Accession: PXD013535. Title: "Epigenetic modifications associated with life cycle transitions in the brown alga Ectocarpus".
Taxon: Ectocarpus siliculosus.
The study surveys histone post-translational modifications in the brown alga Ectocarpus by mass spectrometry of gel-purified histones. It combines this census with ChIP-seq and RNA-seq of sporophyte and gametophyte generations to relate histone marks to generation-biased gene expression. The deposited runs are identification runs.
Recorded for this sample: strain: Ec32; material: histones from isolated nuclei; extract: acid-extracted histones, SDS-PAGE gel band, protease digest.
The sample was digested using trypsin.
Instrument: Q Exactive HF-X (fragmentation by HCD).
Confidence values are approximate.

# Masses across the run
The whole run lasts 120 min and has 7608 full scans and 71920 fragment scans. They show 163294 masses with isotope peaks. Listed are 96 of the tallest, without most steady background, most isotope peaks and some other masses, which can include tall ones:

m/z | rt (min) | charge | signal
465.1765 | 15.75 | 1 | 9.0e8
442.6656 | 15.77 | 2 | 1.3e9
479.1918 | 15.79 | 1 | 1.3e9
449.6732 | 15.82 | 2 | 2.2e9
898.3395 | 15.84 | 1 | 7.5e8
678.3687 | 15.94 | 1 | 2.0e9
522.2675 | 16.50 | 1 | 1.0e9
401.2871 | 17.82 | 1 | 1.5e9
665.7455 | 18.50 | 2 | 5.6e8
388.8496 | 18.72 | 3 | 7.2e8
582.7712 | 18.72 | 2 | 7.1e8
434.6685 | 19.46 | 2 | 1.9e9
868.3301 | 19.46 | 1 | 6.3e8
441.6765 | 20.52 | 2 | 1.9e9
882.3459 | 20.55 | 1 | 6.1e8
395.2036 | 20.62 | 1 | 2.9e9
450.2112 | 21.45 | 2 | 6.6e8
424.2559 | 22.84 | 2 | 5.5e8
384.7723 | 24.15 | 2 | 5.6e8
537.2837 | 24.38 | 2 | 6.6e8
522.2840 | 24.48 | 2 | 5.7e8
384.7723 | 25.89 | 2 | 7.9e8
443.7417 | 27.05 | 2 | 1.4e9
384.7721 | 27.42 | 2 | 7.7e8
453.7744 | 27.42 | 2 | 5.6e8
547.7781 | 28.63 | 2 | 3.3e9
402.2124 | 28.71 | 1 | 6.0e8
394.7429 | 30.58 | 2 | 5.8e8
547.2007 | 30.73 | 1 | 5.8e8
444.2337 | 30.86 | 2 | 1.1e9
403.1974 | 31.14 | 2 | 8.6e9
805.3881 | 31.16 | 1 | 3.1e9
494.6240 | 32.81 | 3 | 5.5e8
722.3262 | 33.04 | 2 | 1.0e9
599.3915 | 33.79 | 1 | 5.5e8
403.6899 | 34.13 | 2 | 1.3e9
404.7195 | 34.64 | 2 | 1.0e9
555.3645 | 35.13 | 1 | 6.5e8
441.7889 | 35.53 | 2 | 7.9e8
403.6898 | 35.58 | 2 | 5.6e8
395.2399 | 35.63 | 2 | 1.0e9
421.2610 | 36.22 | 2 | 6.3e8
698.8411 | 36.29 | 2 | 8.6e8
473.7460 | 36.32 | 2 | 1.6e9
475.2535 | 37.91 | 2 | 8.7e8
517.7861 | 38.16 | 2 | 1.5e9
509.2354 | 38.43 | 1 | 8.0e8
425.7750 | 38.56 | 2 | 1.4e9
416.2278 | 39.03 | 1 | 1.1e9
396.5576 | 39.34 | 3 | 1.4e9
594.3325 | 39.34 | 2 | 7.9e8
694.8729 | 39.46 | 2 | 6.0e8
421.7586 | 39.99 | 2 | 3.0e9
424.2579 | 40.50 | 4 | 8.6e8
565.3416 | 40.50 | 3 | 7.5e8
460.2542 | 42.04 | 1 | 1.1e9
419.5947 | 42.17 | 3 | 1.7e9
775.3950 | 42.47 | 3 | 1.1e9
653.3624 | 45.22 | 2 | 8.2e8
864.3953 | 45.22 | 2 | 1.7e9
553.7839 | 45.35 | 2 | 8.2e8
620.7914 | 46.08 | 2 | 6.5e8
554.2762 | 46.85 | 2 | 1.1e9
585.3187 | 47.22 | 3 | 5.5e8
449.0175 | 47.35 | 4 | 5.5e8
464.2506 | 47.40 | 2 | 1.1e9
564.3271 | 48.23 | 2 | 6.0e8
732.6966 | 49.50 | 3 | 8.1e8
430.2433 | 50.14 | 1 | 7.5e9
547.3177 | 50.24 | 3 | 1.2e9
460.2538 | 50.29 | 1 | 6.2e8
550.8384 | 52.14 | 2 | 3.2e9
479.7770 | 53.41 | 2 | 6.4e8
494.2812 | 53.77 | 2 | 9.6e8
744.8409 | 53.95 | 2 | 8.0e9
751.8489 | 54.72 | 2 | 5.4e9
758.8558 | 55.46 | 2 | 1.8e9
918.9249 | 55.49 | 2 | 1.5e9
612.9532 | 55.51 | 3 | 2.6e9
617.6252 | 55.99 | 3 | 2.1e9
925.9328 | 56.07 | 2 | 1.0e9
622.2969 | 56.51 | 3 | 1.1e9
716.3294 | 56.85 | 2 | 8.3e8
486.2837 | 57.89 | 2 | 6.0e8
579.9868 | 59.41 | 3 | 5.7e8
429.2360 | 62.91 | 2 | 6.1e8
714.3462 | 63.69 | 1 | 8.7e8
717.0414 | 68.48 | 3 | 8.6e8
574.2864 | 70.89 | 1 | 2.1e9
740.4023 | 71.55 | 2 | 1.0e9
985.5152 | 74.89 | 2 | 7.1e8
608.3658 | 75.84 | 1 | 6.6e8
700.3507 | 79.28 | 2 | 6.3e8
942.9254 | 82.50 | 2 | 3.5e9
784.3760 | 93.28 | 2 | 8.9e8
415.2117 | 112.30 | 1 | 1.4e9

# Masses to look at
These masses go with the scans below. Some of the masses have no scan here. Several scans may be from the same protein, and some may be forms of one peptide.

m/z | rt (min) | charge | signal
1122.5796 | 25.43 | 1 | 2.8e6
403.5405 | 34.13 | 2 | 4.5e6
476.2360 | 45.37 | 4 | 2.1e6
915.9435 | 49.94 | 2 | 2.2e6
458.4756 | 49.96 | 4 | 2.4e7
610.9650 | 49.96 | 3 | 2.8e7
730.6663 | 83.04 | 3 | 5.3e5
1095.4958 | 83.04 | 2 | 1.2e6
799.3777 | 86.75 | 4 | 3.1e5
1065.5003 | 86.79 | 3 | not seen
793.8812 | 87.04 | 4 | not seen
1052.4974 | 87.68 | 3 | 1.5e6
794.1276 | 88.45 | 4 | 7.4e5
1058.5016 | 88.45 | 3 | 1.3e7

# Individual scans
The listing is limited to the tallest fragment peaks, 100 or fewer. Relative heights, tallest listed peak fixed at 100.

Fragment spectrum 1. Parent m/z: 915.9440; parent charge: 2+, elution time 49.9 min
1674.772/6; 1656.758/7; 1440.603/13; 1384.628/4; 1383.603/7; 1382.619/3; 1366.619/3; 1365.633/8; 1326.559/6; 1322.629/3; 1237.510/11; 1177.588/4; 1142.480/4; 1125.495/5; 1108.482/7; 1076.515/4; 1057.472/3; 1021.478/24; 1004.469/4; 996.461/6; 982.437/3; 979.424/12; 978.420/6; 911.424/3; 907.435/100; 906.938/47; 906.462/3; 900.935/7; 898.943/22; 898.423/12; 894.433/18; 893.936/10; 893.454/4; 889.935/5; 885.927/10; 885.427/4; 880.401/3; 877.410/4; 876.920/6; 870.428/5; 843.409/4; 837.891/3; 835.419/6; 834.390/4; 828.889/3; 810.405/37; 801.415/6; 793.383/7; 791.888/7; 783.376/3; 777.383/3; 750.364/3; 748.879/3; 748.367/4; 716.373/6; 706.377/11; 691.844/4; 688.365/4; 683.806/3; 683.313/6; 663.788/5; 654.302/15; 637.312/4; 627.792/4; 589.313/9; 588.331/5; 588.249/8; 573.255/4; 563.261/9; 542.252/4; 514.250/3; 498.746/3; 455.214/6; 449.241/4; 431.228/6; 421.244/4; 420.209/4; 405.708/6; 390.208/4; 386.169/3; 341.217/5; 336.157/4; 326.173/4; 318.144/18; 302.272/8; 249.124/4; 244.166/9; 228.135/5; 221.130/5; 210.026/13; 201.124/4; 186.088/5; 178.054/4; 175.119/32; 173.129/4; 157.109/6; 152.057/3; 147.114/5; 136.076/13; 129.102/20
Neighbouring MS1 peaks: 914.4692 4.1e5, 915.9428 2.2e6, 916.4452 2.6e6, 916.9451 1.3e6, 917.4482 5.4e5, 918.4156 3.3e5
Proposed sequence: FTSIKEEADRFSAACR (very high, 99%)
From: Adhesin domain-containing protein (Esi_0024_0144, D8LJ91)
Assigned peaks: 157.109 (y1-H2O); 173.129 (internal SI-CO); 175.119 (y1); 201.124 (internal SI); 221.130 (a2); 249.124 (b2); 318.144 (b3-H2O); 336.157 (b3); 420.209 (y4); 421.244 (a4); 431.228 (b4-H2O); 449.241 (b4); 498.746 (y9 2+); 563.261 (y10 2+); 627.792 (y11 2+); 654.302 (y6); 683.313 (y12-NH3 2+); 688.365 (b6-H2O); 706.377 (b6); 748.367 (y13 2+); 777.383 (b14 2+); 783.376 (y14-NH3 2+); 791.888 (y14 2+); 793.383 (y7-NH3); 810.405 (y7); 828.889 (b15 2+); 835.419 (b7); 906.462 (b8); 906.938 (prec-H2O 2+); 907.435 (prec-NH3 2+); 996.461 (y9); 1004.469 (b9-NH3); 1021.478 (b9); 1108.482 (y10-NH3); 1125.495 (y10); 1177.588 (b10); 1237.510 (y11-NH3); 1365.633 (y12-NH3); 1656.758 (b15)

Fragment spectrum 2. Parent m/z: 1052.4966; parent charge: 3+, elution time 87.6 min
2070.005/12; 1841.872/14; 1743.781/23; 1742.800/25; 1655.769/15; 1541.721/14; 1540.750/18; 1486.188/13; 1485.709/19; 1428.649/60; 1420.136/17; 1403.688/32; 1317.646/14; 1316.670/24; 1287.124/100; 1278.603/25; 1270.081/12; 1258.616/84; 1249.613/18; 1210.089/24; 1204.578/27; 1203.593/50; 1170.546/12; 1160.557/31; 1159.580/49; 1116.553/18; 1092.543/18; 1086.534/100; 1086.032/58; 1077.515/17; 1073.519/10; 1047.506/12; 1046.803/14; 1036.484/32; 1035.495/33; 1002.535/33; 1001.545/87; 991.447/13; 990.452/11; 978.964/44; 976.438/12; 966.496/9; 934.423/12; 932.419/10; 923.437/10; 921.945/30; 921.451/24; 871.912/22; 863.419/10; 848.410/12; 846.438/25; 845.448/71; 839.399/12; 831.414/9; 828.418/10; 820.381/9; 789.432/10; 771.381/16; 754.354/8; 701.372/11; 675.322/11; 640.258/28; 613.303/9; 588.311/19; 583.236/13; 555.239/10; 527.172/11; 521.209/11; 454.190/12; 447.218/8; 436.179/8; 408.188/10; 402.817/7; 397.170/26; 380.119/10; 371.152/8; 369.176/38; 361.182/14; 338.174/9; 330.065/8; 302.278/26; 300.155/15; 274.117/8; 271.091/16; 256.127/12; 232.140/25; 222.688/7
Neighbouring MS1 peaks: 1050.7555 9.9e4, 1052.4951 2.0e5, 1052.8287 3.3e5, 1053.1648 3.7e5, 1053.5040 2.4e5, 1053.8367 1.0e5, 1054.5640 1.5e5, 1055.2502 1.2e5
Proposed sequence: DALN[Ammonia-loss]GEGPTFTIDVSDHSLSDGVGSLNLEGR (moderate, 75%)
From: Adhesin domain-containing protein (Esi_0024_0144, D8LJ91), if the peptide is right
Assigned peaks: 232.140 (y2); 256.127 (internal GPT); 300.155 (b3); 361.182 (y3); 369.176 (a4); 397.170 (b4); 436.179 (b5-H2O); 454.190 (b5); 555.239 (a6); 583.236 (b6); 588.311 (y5); 640.258 (b7); 828.418 (y16 2+); 845.448 (y8); 863.419 (y17-NH3 2+); 871.912 (y17 2+); 921.451 (y18 2+); 921.945 (y18 2+ 13C); 978.964 (y19 2+); 1001.545 (y10); 1035.495 (y20 2+); 1046.803 (prec-NH3 3+); 1077.515 (y21-NH3 2+); 1086.032 (y21 2+); 1086.534 (y21 2+ 13C); 1116.553 (y11); 1159.580 (y22 2+); 1203.593 (y12); 1210.089 (y23 2+); 1249.613 (y24-H2O 2+); 1258.616 (y24 2+); 1278.603 (y25-NH3 2+); 1287.124 (y25 2+); 1316.670 (y13); 1403.688 (y14); 1420.136 (y28-NH3 2+); 1428.649 (y28 2+); 1540.750 (y15); 1655.769 (y16); 1742.800 (y17); 1841.872 (y18); 2070.005 (y20)

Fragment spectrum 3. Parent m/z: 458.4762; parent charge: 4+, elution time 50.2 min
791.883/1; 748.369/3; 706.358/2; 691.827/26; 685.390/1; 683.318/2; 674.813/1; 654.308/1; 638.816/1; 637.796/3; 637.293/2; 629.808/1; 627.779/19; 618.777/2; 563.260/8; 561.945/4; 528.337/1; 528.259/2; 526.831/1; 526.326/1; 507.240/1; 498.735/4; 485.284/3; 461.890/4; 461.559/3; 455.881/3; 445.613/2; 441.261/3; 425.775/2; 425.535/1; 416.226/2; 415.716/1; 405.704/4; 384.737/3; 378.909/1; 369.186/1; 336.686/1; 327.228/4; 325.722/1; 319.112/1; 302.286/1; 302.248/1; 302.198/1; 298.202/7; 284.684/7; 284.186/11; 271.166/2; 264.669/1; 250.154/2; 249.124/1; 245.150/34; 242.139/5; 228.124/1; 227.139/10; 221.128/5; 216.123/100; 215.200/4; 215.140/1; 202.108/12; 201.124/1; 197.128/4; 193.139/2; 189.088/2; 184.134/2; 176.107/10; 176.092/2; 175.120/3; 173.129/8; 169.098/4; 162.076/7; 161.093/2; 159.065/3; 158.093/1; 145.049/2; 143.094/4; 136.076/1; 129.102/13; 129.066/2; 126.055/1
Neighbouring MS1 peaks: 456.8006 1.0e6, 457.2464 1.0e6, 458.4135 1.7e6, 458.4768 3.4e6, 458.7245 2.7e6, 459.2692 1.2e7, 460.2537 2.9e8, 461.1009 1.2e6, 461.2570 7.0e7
The same neutral mass as scan 1, at another charge and at about the same time. Shared peaks include scan 1's b2, y1, y6, y9 2+, y10 2+, y11 2+, y13 2+ and y14 2+.
Proposed sequence: FTSIKEEADRFSAACR (very high, 99%)
From: Adhesin domain-containing protein (Esi_0024_0144, D8LJ91)
Assigned peaks: 158.093 (y1-NH3); 175.120 (y1); 221.128 (a2); 249.124 (b2); 405.704 (y7 2+); 461.559 (y12 3+); 461.890 (y12 3+ 13C); 498.735 (y9 2+); 507.240 (y5); 528.259 (y14 3+); 561.945 (y15 3+); 563.260 (y10 2+); 618.777 (y11-H2O 2+); 627.779 (y11 2+); 654.308 (y6); 683.318 (y12-NH3 2+); 691.827 (y12 2+); 706.358 (b12 2+); 748.369 (y13 2+); 791.883 (y14 2+)

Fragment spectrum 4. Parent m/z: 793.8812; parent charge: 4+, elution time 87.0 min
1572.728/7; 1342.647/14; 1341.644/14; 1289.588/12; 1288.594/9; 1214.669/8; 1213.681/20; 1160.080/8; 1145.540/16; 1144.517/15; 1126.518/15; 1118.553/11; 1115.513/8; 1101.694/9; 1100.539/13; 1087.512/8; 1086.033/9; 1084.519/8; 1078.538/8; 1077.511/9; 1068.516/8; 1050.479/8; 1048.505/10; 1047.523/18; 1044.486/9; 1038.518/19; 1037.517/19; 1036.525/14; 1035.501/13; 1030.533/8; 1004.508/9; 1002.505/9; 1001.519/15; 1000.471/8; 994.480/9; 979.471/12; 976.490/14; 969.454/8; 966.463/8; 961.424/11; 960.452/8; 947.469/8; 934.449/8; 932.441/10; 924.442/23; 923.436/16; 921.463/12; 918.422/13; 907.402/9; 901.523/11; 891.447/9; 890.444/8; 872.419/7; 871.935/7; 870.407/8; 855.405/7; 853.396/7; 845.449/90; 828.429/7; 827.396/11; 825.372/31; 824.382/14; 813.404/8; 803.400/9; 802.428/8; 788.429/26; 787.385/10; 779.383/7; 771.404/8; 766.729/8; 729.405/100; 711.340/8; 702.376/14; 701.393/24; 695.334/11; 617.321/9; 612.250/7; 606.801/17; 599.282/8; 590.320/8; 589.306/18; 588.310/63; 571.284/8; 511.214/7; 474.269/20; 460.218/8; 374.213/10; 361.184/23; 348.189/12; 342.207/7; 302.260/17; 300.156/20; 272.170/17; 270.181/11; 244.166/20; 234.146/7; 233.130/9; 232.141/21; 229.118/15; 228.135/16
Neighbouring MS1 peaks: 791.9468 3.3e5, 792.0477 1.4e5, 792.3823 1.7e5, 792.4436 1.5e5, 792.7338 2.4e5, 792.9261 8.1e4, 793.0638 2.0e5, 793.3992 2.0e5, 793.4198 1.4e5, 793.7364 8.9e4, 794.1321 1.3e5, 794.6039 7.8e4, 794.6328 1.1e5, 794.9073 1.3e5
Proposed sequence: DALNGEGPTFTIDVSDHSLSDGVGSLNLEGR (high, 90%)
From: Adhesin domain-containing protein (Esi_0024_0144, D8LJ91)
Assigned peaks: 232.141 (y2); 300.156 (b3); 361.184 (y3); 474.269 (y4); 571.284 (y5-NH3); 588.310 (y5); 701.393 (y6); 771.404 (y7-NH3); 788.429 (y7); 828.429 (y8-NH3); 845.449 (y8); 921.463 (y18 2+); 1035.501 (y20 2+); 1077.511 (y21-NH3 2+); 1086.033 (y21 2+); 1342.647 (y26-H2O 2+)
Another precursor seems to contribute: LGVIASEEEDTPVLVEEAFNSK (3+), giving 234.146 (y2); 270.181 (b3); 348.189 (y3); 695.334 (y6); 824.382 (y7)

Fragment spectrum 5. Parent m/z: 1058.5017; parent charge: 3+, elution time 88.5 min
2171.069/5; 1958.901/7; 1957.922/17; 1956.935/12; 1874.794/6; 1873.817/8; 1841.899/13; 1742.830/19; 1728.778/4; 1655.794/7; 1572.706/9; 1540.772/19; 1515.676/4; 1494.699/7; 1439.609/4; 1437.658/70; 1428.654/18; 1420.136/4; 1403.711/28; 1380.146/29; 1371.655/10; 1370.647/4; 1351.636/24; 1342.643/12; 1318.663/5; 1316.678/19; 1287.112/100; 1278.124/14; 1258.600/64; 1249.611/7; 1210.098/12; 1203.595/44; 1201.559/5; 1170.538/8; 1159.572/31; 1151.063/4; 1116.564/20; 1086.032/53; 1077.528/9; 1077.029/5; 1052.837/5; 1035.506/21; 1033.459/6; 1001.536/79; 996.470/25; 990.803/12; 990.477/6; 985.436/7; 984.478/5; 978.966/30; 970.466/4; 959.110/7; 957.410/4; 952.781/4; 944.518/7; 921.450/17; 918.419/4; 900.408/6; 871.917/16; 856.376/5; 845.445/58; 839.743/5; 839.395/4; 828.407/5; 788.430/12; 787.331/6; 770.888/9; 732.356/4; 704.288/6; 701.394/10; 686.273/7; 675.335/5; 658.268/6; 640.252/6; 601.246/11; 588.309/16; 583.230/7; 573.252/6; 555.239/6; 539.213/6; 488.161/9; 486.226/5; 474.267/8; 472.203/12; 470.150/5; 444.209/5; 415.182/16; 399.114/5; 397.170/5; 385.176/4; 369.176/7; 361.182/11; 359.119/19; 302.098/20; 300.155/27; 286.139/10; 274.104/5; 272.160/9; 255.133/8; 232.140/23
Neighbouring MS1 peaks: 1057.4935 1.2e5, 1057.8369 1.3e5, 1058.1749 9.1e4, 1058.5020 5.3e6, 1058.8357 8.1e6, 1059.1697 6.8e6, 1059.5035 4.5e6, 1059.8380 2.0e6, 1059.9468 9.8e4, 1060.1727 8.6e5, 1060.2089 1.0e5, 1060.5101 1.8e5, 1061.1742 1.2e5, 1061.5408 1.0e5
Compared with scan 4, this peptide measures about 0.99 Da heavier. The peaks in common include scan 4's y4, y5, y6, y7, y8, y18 2+, y20 2+ and y21 2+.
Proposed sequence: DALN[Deamidated]GEGPTFTIDVSDHSLSDGVGSLNLEGR (very high, 99%)
From: Adhesin domain-containing protein (Esi_0024_0144, D8LJ91)
Assigned peaks: 232.140 (y2); 272.160 (a3); 286.139 (internal LN[Deamidated]G); 300.155 (b3); 302.098 (internal N[Deamidated]GE); 359.119 (internal N[Deamidated]GEG); 361.182 (y3); 397.170 (b4-H2O); 415.182 (b4); 444.209 (a5); 472.203 (b5); 474.267 (y4); 573.252 (a6); 583.230 (b6-H2O); 588.309 (y5); 601.246 (b6); 640.252 (b7-H2O); 658.268 (b7); 675.335 (internal PTFTID); 701.394 (y6); 770.888 (y15 2+); 788.430 (y7); 828.407 (y16 2+); 845.445 (y8); 871.917 (y17 2+); 921.450 (y18 2+); 944.518 (y9); 978.966 (y19 2+); 1001.536 (y10); 1035.506 (y20 2+); 1077.029 (y21-H2O 2+); 1077.528 (y21-NH3 2+); 1086.032 (y21 2+); 1116.564 (y11); 1159.572 (y22 2+); 1203.595 (y12); 1210.098 (y23 2+); 1249.611 (y24-H2O 2+); 1278.124 (y25-H2O 2+); 1316.678 (y13); 1342.643 (y26-H2O 2+); 1351.636 (y26 2+); 1371.655 (y27-NH3 2+); 1380.146 (y27 2+); 1403.711 (y14); 1428.654 (y28-H2O 2+); 1540.772 (y15); 1655.794 (y16); 1742.830 (y17); 1841.899 (y18); 1956.935 (y19); 1957.922 (y19 13C); 2171.069 (y21)

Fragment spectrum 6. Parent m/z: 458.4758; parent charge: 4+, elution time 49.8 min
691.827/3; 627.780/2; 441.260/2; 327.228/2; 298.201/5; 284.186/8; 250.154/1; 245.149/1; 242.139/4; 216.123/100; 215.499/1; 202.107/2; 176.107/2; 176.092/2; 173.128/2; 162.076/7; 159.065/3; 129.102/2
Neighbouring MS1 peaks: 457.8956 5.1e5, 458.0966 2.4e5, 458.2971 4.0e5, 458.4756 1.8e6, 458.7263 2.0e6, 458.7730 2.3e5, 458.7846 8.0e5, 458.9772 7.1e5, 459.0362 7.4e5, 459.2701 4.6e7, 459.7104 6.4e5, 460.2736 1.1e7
Proposed sequence: FTSIKEEADRFSAACR (low, 60%)
From: Adhesin domain-containing protein (Esi_0024_0144, D8LJ91), if the peptide is right
Assigned peaks: 627.780 (y11 2+); 691.827 (y12 2+)

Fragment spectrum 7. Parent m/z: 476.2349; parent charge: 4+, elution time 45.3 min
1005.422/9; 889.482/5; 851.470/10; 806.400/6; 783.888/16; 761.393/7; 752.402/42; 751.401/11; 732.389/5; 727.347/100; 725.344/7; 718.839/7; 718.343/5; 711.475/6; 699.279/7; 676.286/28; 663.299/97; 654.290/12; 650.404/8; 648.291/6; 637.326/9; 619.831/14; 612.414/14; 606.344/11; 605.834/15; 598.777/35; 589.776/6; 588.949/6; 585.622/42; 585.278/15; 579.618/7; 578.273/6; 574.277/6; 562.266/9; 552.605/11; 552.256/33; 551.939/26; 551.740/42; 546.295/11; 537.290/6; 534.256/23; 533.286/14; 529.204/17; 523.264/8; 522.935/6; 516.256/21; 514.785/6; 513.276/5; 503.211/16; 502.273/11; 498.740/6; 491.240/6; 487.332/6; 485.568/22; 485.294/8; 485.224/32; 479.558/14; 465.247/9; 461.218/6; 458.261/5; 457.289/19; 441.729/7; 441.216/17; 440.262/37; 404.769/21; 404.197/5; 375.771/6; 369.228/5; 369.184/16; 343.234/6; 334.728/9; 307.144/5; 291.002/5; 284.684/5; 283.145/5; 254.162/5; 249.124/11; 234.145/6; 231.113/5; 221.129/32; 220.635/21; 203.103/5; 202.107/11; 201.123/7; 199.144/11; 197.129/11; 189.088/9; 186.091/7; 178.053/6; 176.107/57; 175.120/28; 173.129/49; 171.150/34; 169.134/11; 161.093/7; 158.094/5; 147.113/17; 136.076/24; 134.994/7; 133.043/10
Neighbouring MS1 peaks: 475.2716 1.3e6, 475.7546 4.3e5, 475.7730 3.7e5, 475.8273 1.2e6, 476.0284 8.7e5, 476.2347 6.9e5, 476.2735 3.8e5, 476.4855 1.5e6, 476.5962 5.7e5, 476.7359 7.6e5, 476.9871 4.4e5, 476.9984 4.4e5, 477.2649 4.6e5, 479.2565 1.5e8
Compared with scan 3, the neutral mass is about 71.03 Da heavier. The peaks in common include scan 3's b2. Shifted by that mass, divided by the ion's charge: that scan's y5 to 578.273, y6 to 725.344, y9 2+ to 534.256, y10 2+ to 598.777, y11 2+ to 663.299.
Proposed sequence: FTSIKEEADRFSAAC[Carbamidomethyl]R[Methyl] (moderate, 75%); FTSIKEEADR[Methyl]FSAAC[Carbamidomethyl]R (very low, 20%)
The doubt is over which residue is modified.
From: Adhesin domain-containing protein (Esi_0024_0144, D8LJ91)
Assigned peaks under the best match: 133.043 (immonium C(cam)); 221.129 (a2); 231.113 (b2-H2O); 249.124 (b2); 458.261 (internal SIKE); 491.240 (y4); 498.740 (y8 2+); 534.256 (y9 2+); 551.939 (y14 3+); 578.273 (y5); 585.622 (y15 3+); 589.776 (y10-H2O 2+); 598.777 (y10 2+); 654.290 (y11-H2O 2+); 663.299 (y11 2+); 718.343 (y12-H2O 2+); 718.839 (y12-NH3 2+); 725.344 (y6); 727.347 (y12 2+); 783.888 (y13 2+)

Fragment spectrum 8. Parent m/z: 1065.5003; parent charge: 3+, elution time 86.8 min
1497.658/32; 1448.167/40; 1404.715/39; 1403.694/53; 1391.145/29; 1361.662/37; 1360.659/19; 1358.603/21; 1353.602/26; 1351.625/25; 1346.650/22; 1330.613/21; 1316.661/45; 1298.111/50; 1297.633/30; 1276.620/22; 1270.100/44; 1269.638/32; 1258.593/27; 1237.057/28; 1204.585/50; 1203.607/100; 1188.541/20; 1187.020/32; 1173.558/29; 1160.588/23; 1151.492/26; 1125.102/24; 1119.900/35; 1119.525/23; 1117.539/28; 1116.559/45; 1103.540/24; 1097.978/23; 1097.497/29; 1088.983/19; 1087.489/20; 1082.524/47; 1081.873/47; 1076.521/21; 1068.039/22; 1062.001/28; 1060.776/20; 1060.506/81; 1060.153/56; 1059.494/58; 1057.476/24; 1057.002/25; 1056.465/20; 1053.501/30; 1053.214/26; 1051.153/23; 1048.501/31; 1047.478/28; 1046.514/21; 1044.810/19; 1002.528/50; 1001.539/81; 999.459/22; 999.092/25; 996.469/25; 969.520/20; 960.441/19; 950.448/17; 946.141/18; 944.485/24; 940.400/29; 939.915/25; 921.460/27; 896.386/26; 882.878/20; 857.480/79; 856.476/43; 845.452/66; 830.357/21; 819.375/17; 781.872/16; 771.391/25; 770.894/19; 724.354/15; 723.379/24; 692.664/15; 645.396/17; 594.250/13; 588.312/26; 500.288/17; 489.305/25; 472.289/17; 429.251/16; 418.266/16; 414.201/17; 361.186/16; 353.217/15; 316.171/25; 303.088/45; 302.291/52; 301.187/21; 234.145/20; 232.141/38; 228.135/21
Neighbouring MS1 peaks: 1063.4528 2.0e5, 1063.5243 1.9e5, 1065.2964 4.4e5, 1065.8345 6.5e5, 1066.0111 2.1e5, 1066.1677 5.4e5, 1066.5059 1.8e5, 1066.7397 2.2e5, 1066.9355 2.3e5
Compared with scan 4, the neutral mass is about 21.98 Da heavier. Recurring here: that scan's y2, y3, y5, y8 and y18 2+. Shifted by that mass, divided by the ion's charge: scan 4's y20 2+ to 1046.514.
Proposed sequence: DALNGEGPTFTIDVSDHSLSDGVGSLNLEGR with a sodium ion in place of a proton (+21.982 Da); the site is not settled (high, 90%)
From: Adhesin domain-containing protein (Esi_0024_0144, D8LJ91)
Assigned peaks: 232.141 (y2); 361.186 (y3); 414.201 (b4); 588.312 (y5); 770.894 (y15 2+); 771.391 (y7-NH3); 845.452 (y8); 896.386 (b17 2+); 921.460 (y18 2+); 939.915 (b18 2+); 996.469 (b19 2+); 1001.539 (y10); 1046.514 (y20 2+); 1059.494 (prec-H2O 3+); 1088.983 (b21-NH3 2+); 1097.497 (b21 2+); 1116.559 (y11); 1203.607 (y12); 1298.111 (y25 2+); 1316.661 (y13); 1353.602 (b13); 1391.145 (y27 2+); 1403.694 (y14); 1448.167 (y28 2+)

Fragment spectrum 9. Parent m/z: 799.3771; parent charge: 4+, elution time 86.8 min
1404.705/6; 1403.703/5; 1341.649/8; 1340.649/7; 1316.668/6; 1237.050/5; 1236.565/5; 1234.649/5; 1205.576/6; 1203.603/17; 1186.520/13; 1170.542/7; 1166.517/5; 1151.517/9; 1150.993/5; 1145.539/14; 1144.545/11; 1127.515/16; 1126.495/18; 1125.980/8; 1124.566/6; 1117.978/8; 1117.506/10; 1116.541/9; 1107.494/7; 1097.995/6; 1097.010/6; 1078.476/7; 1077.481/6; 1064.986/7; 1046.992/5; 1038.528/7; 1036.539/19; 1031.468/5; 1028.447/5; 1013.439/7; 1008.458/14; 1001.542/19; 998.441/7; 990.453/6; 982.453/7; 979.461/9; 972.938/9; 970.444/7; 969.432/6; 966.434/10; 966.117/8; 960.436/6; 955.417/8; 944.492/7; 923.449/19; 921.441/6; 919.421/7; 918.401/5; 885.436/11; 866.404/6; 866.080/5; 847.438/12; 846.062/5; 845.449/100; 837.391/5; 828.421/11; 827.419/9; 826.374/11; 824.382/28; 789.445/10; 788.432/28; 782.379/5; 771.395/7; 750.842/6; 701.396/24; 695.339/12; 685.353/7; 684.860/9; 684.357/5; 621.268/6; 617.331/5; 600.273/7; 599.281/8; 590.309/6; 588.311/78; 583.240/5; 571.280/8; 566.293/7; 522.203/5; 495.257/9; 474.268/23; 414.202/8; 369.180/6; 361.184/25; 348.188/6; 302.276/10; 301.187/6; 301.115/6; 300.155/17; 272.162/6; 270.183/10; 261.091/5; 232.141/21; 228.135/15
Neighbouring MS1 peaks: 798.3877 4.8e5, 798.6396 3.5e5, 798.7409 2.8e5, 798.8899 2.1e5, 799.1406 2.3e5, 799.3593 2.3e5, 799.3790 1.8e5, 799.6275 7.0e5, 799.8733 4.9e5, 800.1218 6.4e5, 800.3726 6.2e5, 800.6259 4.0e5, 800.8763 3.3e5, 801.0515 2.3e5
Same neutral mass as scan 8, in a different charge state and at about the same time. Shared peaks include scan 8's y3, y5, y8, y10, y12, y13, y14 and y18 2+.
Proposed sequence: DALNGEGPTFTIDVSDHSLSDGVGSLNLEGR, carrying a sodium ion in place of a proton (+21.982 Da) at an undetermined site (high, 90%)
From: Adhesin domain-containing protein (Esi_0024_0144, D8LJ91)
Assigned peaks: 228.135 (internal LN); 232.141 (y2); 272.162 (a3); 300.155 (b3); 301.115 (internal NGE); 361.184 (y3); 414.202 (b4); 474.268 (y4); 571.280 (y5-NH3); 583.240 (b6-NH3); 588.311 (y5); 600.273 (b6); 684.357 (y6-NH3); 701.396 (y6); 771.395 (y7-NH3); 788.432 (y7); 828.421 (y8-NH3); 845.449 (y8); 921.441 (y18 2+); 1001.542 (y10); 1031.468 (b20-NH3 2+); 1097.010 (y21 2+); 1125.980 (b22 2+); 1166.517 (b23-H2O 2+); 1170.542 (y22 2+); 1203.603 (y12); 1316.668 (y13); 1403.703 (y14); 1404.705 (y14 13C)

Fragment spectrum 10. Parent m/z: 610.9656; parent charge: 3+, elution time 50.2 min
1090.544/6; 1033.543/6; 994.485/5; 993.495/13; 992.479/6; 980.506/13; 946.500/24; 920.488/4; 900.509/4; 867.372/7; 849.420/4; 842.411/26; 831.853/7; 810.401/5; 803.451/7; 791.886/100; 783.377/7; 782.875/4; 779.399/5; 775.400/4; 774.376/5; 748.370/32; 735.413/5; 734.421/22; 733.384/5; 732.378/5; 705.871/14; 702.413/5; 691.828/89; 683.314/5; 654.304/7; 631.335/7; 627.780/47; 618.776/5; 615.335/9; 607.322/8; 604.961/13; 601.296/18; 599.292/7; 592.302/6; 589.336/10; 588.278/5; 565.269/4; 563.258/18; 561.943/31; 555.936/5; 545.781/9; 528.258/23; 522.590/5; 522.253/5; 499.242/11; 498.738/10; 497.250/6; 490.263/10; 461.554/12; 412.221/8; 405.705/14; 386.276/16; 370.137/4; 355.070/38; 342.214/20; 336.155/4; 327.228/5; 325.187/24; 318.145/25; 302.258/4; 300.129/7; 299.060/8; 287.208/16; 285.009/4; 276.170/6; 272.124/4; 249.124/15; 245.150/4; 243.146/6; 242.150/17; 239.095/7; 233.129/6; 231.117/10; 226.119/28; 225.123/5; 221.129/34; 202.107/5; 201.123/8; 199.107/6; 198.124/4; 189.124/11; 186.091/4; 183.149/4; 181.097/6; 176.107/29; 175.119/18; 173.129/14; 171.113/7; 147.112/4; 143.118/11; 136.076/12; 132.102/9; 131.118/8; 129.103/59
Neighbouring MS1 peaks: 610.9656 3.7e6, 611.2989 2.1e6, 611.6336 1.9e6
The same neutral mass as scan 3, in a different charge state and at about the same time. Shared peaks include that scan's y9 2+, y10 2+, y11 2+, y12 2+, y13 2+, y14 2+, y14 3+ and y15 3+.
Proposed sequence: FTSIKEEADRFSAACR (very high, 99%)
From: Adhesin domain-containing protein (Esi_0024_0144, D8LJ91)
Assigned peaks: 175.119 (y1); 221.129 (a2); 249.124 (b2); 318.145 (b3-H2O); 336.155 (b3); 405.705 (y7 2+); 498.738 (y9 2+); 499.242 (y9 2+ 13C); 528.258 (y14 3+); 561.943 (y15 3+); 563.258 (y10 2+); 604.961 (prec-H2O 3+); 618.776 (y11-H2O 2+); 627.780 (y11 2+); 654.304 (y6); 683.314 (y12-NH3 2+); 691.828 (y12 2+); 748.370 (y13 2+); 782.875 (y14-H2O 2+); 783.377 (y14-NH3 2+); 791.886 (y14 2+); 810.401 (y7); 842.411 (y15 2+)

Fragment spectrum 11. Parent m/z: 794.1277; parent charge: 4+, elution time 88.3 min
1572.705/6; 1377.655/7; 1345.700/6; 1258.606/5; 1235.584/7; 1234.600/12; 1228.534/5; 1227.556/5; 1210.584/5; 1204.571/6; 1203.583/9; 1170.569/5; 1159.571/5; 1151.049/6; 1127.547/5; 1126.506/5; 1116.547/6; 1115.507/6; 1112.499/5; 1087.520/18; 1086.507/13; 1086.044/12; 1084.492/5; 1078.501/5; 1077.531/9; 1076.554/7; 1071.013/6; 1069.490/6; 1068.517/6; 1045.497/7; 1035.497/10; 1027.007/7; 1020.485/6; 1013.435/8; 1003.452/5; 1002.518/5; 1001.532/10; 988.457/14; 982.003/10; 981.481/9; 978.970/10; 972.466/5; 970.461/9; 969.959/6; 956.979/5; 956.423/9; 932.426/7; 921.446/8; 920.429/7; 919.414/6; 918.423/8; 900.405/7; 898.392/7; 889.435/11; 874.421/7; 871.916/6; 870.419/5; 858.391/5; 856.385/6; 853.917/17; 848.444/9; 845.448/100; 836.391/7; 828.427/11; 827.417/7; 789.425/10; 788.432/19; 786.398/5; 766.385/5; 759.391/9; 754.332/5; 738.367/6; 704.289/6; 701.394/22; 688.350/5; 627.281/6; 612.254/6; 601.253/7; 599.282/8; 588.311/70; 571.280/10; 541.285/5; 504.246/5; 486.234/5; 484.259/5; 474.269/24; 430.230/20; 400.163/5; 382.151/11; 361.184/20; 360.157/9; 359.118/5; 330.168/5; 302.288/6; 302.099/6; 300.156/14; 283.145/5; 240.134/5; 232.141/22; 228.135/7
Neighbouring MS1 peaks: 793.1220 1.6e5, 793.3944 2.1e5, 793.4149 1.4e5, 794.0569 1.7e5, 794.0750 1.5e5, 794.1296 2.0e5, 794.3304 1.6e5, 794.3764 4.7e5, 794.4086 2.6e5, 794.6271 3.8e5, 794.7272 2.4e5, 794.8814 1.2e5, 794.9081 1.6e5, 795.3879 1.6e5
The same neutral mass as scan 5, at another charge and at about the same time. Recurring here: that scan's y11, y12, y17 2+, y18 2+, y19 2+, y20 2+, y21 2+ and y22 2+.
Proposed sequence: DALN[Deamidated]GEGPTFTIDVSDHSLSDGVGSLNLEGR (high, 90%)
From: Adhesin domain-containing protein (Esi_0024_0144, D8LJ91)
Assigned peaks: 228.135 (internal LN); 232.141 (y2); 300.156 (b3); 302.099 (internal N[Deamidated]GE); 330.168 (internal TID); 359.118 (internal N[Deamidated]GEG); 361.184 (y3); 474.269 (y4); 571.280 (y5-NH3); 588.311 (y5); 601.253 (b6); 701.394 (y6); 788.432 (y7); 828.427 (y8-NH3); 845.448 (y8); 856.385 (b9); 871.916 (y17 2+); 920.429 (y27 3+); 921.446 (y18 2+); 969.959 (y19-H2O 2+); 970.461 (y19-NH3 2+); 978.970 (y19 2+); 1001.532 (y10); 1003.452 (b10); 1027.007 (y20-NH3 2+); 1035.497 (y20 2+); 1077.531 (y21-NH3 2+); 1086.044 (y21 2+); 1115.507 (b22 2+); 1116.547 (y11); 1151.049 (y22-NH3 2+); 1159.571 (y22 2+); 1203.583 (y12); 1228.534 (b25-NH3 2+); 1258.606 (y24 2+)

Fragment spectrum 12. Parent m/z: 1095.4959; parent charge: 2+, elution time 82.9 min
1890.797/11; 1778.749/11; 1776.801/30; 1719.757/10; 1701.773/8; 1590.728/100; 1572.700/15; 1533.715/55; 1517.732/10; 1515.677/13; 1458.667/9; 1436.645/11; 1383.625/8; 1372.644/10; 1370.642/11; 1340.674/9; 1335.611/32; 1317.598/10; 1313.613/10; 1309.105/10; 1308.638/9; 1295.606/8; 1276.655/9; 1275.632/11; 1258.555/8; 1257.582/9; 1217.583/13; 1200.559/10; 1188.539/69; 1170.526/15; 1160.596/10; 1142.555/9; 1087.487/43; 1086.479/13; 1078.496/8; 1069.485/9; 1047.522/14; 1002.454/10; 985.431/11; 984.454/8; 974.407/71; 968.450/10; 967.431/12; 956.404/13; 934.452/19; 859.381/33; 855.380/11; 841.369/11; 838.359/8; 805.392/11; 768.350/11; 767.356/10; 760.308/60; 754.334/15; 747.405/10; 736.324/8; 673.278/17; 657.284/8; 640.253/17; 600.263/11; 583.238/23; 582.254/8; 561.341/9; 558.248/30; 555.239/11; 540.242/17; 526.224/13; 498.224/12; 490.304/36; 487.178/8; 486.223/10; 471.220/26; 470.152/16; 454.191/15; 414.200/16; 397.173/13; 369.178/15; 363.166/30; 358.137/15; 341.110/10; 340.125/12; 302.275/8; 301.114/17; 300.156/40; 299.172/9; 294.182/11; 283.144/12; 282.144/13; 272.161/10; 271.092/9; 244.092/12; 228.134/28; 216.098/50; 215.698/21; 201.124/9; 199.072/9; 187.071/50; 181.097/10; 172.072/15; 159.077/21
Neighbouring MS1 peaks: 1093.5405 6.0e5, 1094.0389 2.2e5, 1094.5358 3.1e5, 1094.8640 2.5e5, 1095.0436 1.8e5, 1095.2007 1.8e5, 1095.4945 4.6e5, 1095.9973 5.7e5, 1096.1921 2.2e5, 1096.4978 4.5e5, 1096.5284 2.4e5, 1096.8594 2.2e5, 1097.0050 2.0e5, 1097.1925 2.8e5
Relative to scan 9, this peptide measures about 1004.50 Da lighter. Shared peaks include that scan's b3, b4 and b6.
Proposed sequence: DALNGEGPTFTIDVSDHSLSD (very high, 99%)
From: Adhesin domain-containing protein (Esi_0024_0144, D8LJ91)
Assigned peaks: 159.077 (a2); 172.072 (internal NG); 187.071 (b2); 201.124 (internal SL); 228.134 (internal LN); 244.092 (internal GEG); 272.161 (a3); 282.144 (b3-H2O); 299.172 (internal ALN); 300.156 (b3); 301.114 (internal NGE); 340.125 (internal SDH); 358.137 (internal NGEG); 397.173 (b4-NH3); 414.200 (b4); 454.191 (b5-NH3); 471.220 (b5); 540.242 (y5-H2O); 558.248 (y5); 582.254 (b6-H2O); 583.238 (b6-NH3); 600.263 (b6); 640.253 (b7-NH3); 657.284 (b7); 673.278 (y6); 736.324 (b8-H2O); 754.334 (b8); 760.308 (y7); 767.356 (y14 2+); 838.359 (b9-NH3); 841.369 (y8-H2O); 855.380 (b9); 859.381 (y8); 956.404 (y9-H2O); 974.407 (y9); 984.454 (b10-H2O); 985.431 (b10-NH3); 1002.454 (b10); 1069.485 (y10-H2O); 1086.479 (prec-H2O 2+); 1087.487 (y10); 1170.526 (y11-H2O); 1188.539 (y11); 1313.613 (b13-H2O); 1317.598 (y12-H2O); 1335.611 (y12); 1436.645 (y13); 1515.677 (y14-H2O); 1517.732 (b15); 1533.715 (y14); 1572.700 (y15-H2O); 1590.728 (y15); 1701.773 (y16-H2O); 1719.757 (y16); 1776.801 (y17)

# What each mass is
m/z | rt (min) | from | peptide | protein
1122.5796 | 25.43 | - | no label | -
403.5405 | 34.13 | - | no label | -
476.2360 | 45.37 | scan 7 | FTSIKEEADRFSAAC[Carbamidomethyl]R[Methyl] (site uncertain) | Adhesin domain-containing protein (D8LJ91)
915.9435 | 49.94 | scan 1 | FTSIKEEADRFSAACR | Adhesin domain-containing protein (D8LJ91)
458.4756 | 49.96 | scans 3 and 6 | FTSIKEEADRFSAACR | Adhesin domain-containing protein (D8LJ91)
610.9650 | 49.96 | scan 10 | FTSIKEEADRFSAACR | Adhesin domain-containing protein (D8LJ91)
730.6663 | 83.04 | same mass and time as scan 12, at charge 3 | DALNGEGPTFTIDVSDHSLSD | Adhesin domain-containing protein (D8LJ91)
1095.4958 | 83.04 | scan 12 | DALNGEGPTFTIDVSDHSLSD | Adhesin domain-containing protein (D8LJ91)
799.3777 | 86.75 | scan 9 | DALNGEGPTFTIDVSDHSLSDGVGSLNLEGR with a sodium ion in place of a proton (+21.982 Da) (unlocalised) | Adhesin domain-containing protein (D8LJ91)
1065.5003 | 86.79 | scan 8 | DALNGEGPTFTIDVSDHSLSDGVGSLNLEGR, carrying a sodium ion in place of a proton (+21.982 Da) at an undetermined site | Adhesin domain-containing protein (D8LJ91)
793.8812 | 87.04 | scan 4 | DALNGEGPTFTIDVSDHSLSDGVGSLNLEGR | Adhesin domain-containing protein (D8LJ91)
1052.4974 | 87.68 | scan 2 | DALN[Ammonia-loss]GEGPTFTIDVSDHSLSDGVGSLNLEGR (uncertain) | Adhesin domain-containing protein (D8LJ91), if the peptide is right
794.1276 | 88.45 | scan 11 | DALN[Deamidated]GEGPTFTIDVSDHSLSDGVGSLNLEGR | Adhesin domain-containing protein (D8LJ91)
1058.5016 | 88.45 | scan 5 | DALN[Deamidated]GEGPTFTIDVSDHSLSDGVGSLNLEGR | Adhesin domain-containing protein (D8LJ91)

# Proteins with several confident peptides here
- Scans 1, 3, 4, 5, 7, 8, 9, 10, 11 and 12: 3 peptides of Adhesin domain-containing protein (Esi_0024_0144, D8LJ91). These scans cover residues 31-77 of its 292 residues. Scans 2 and 6 may belong here too.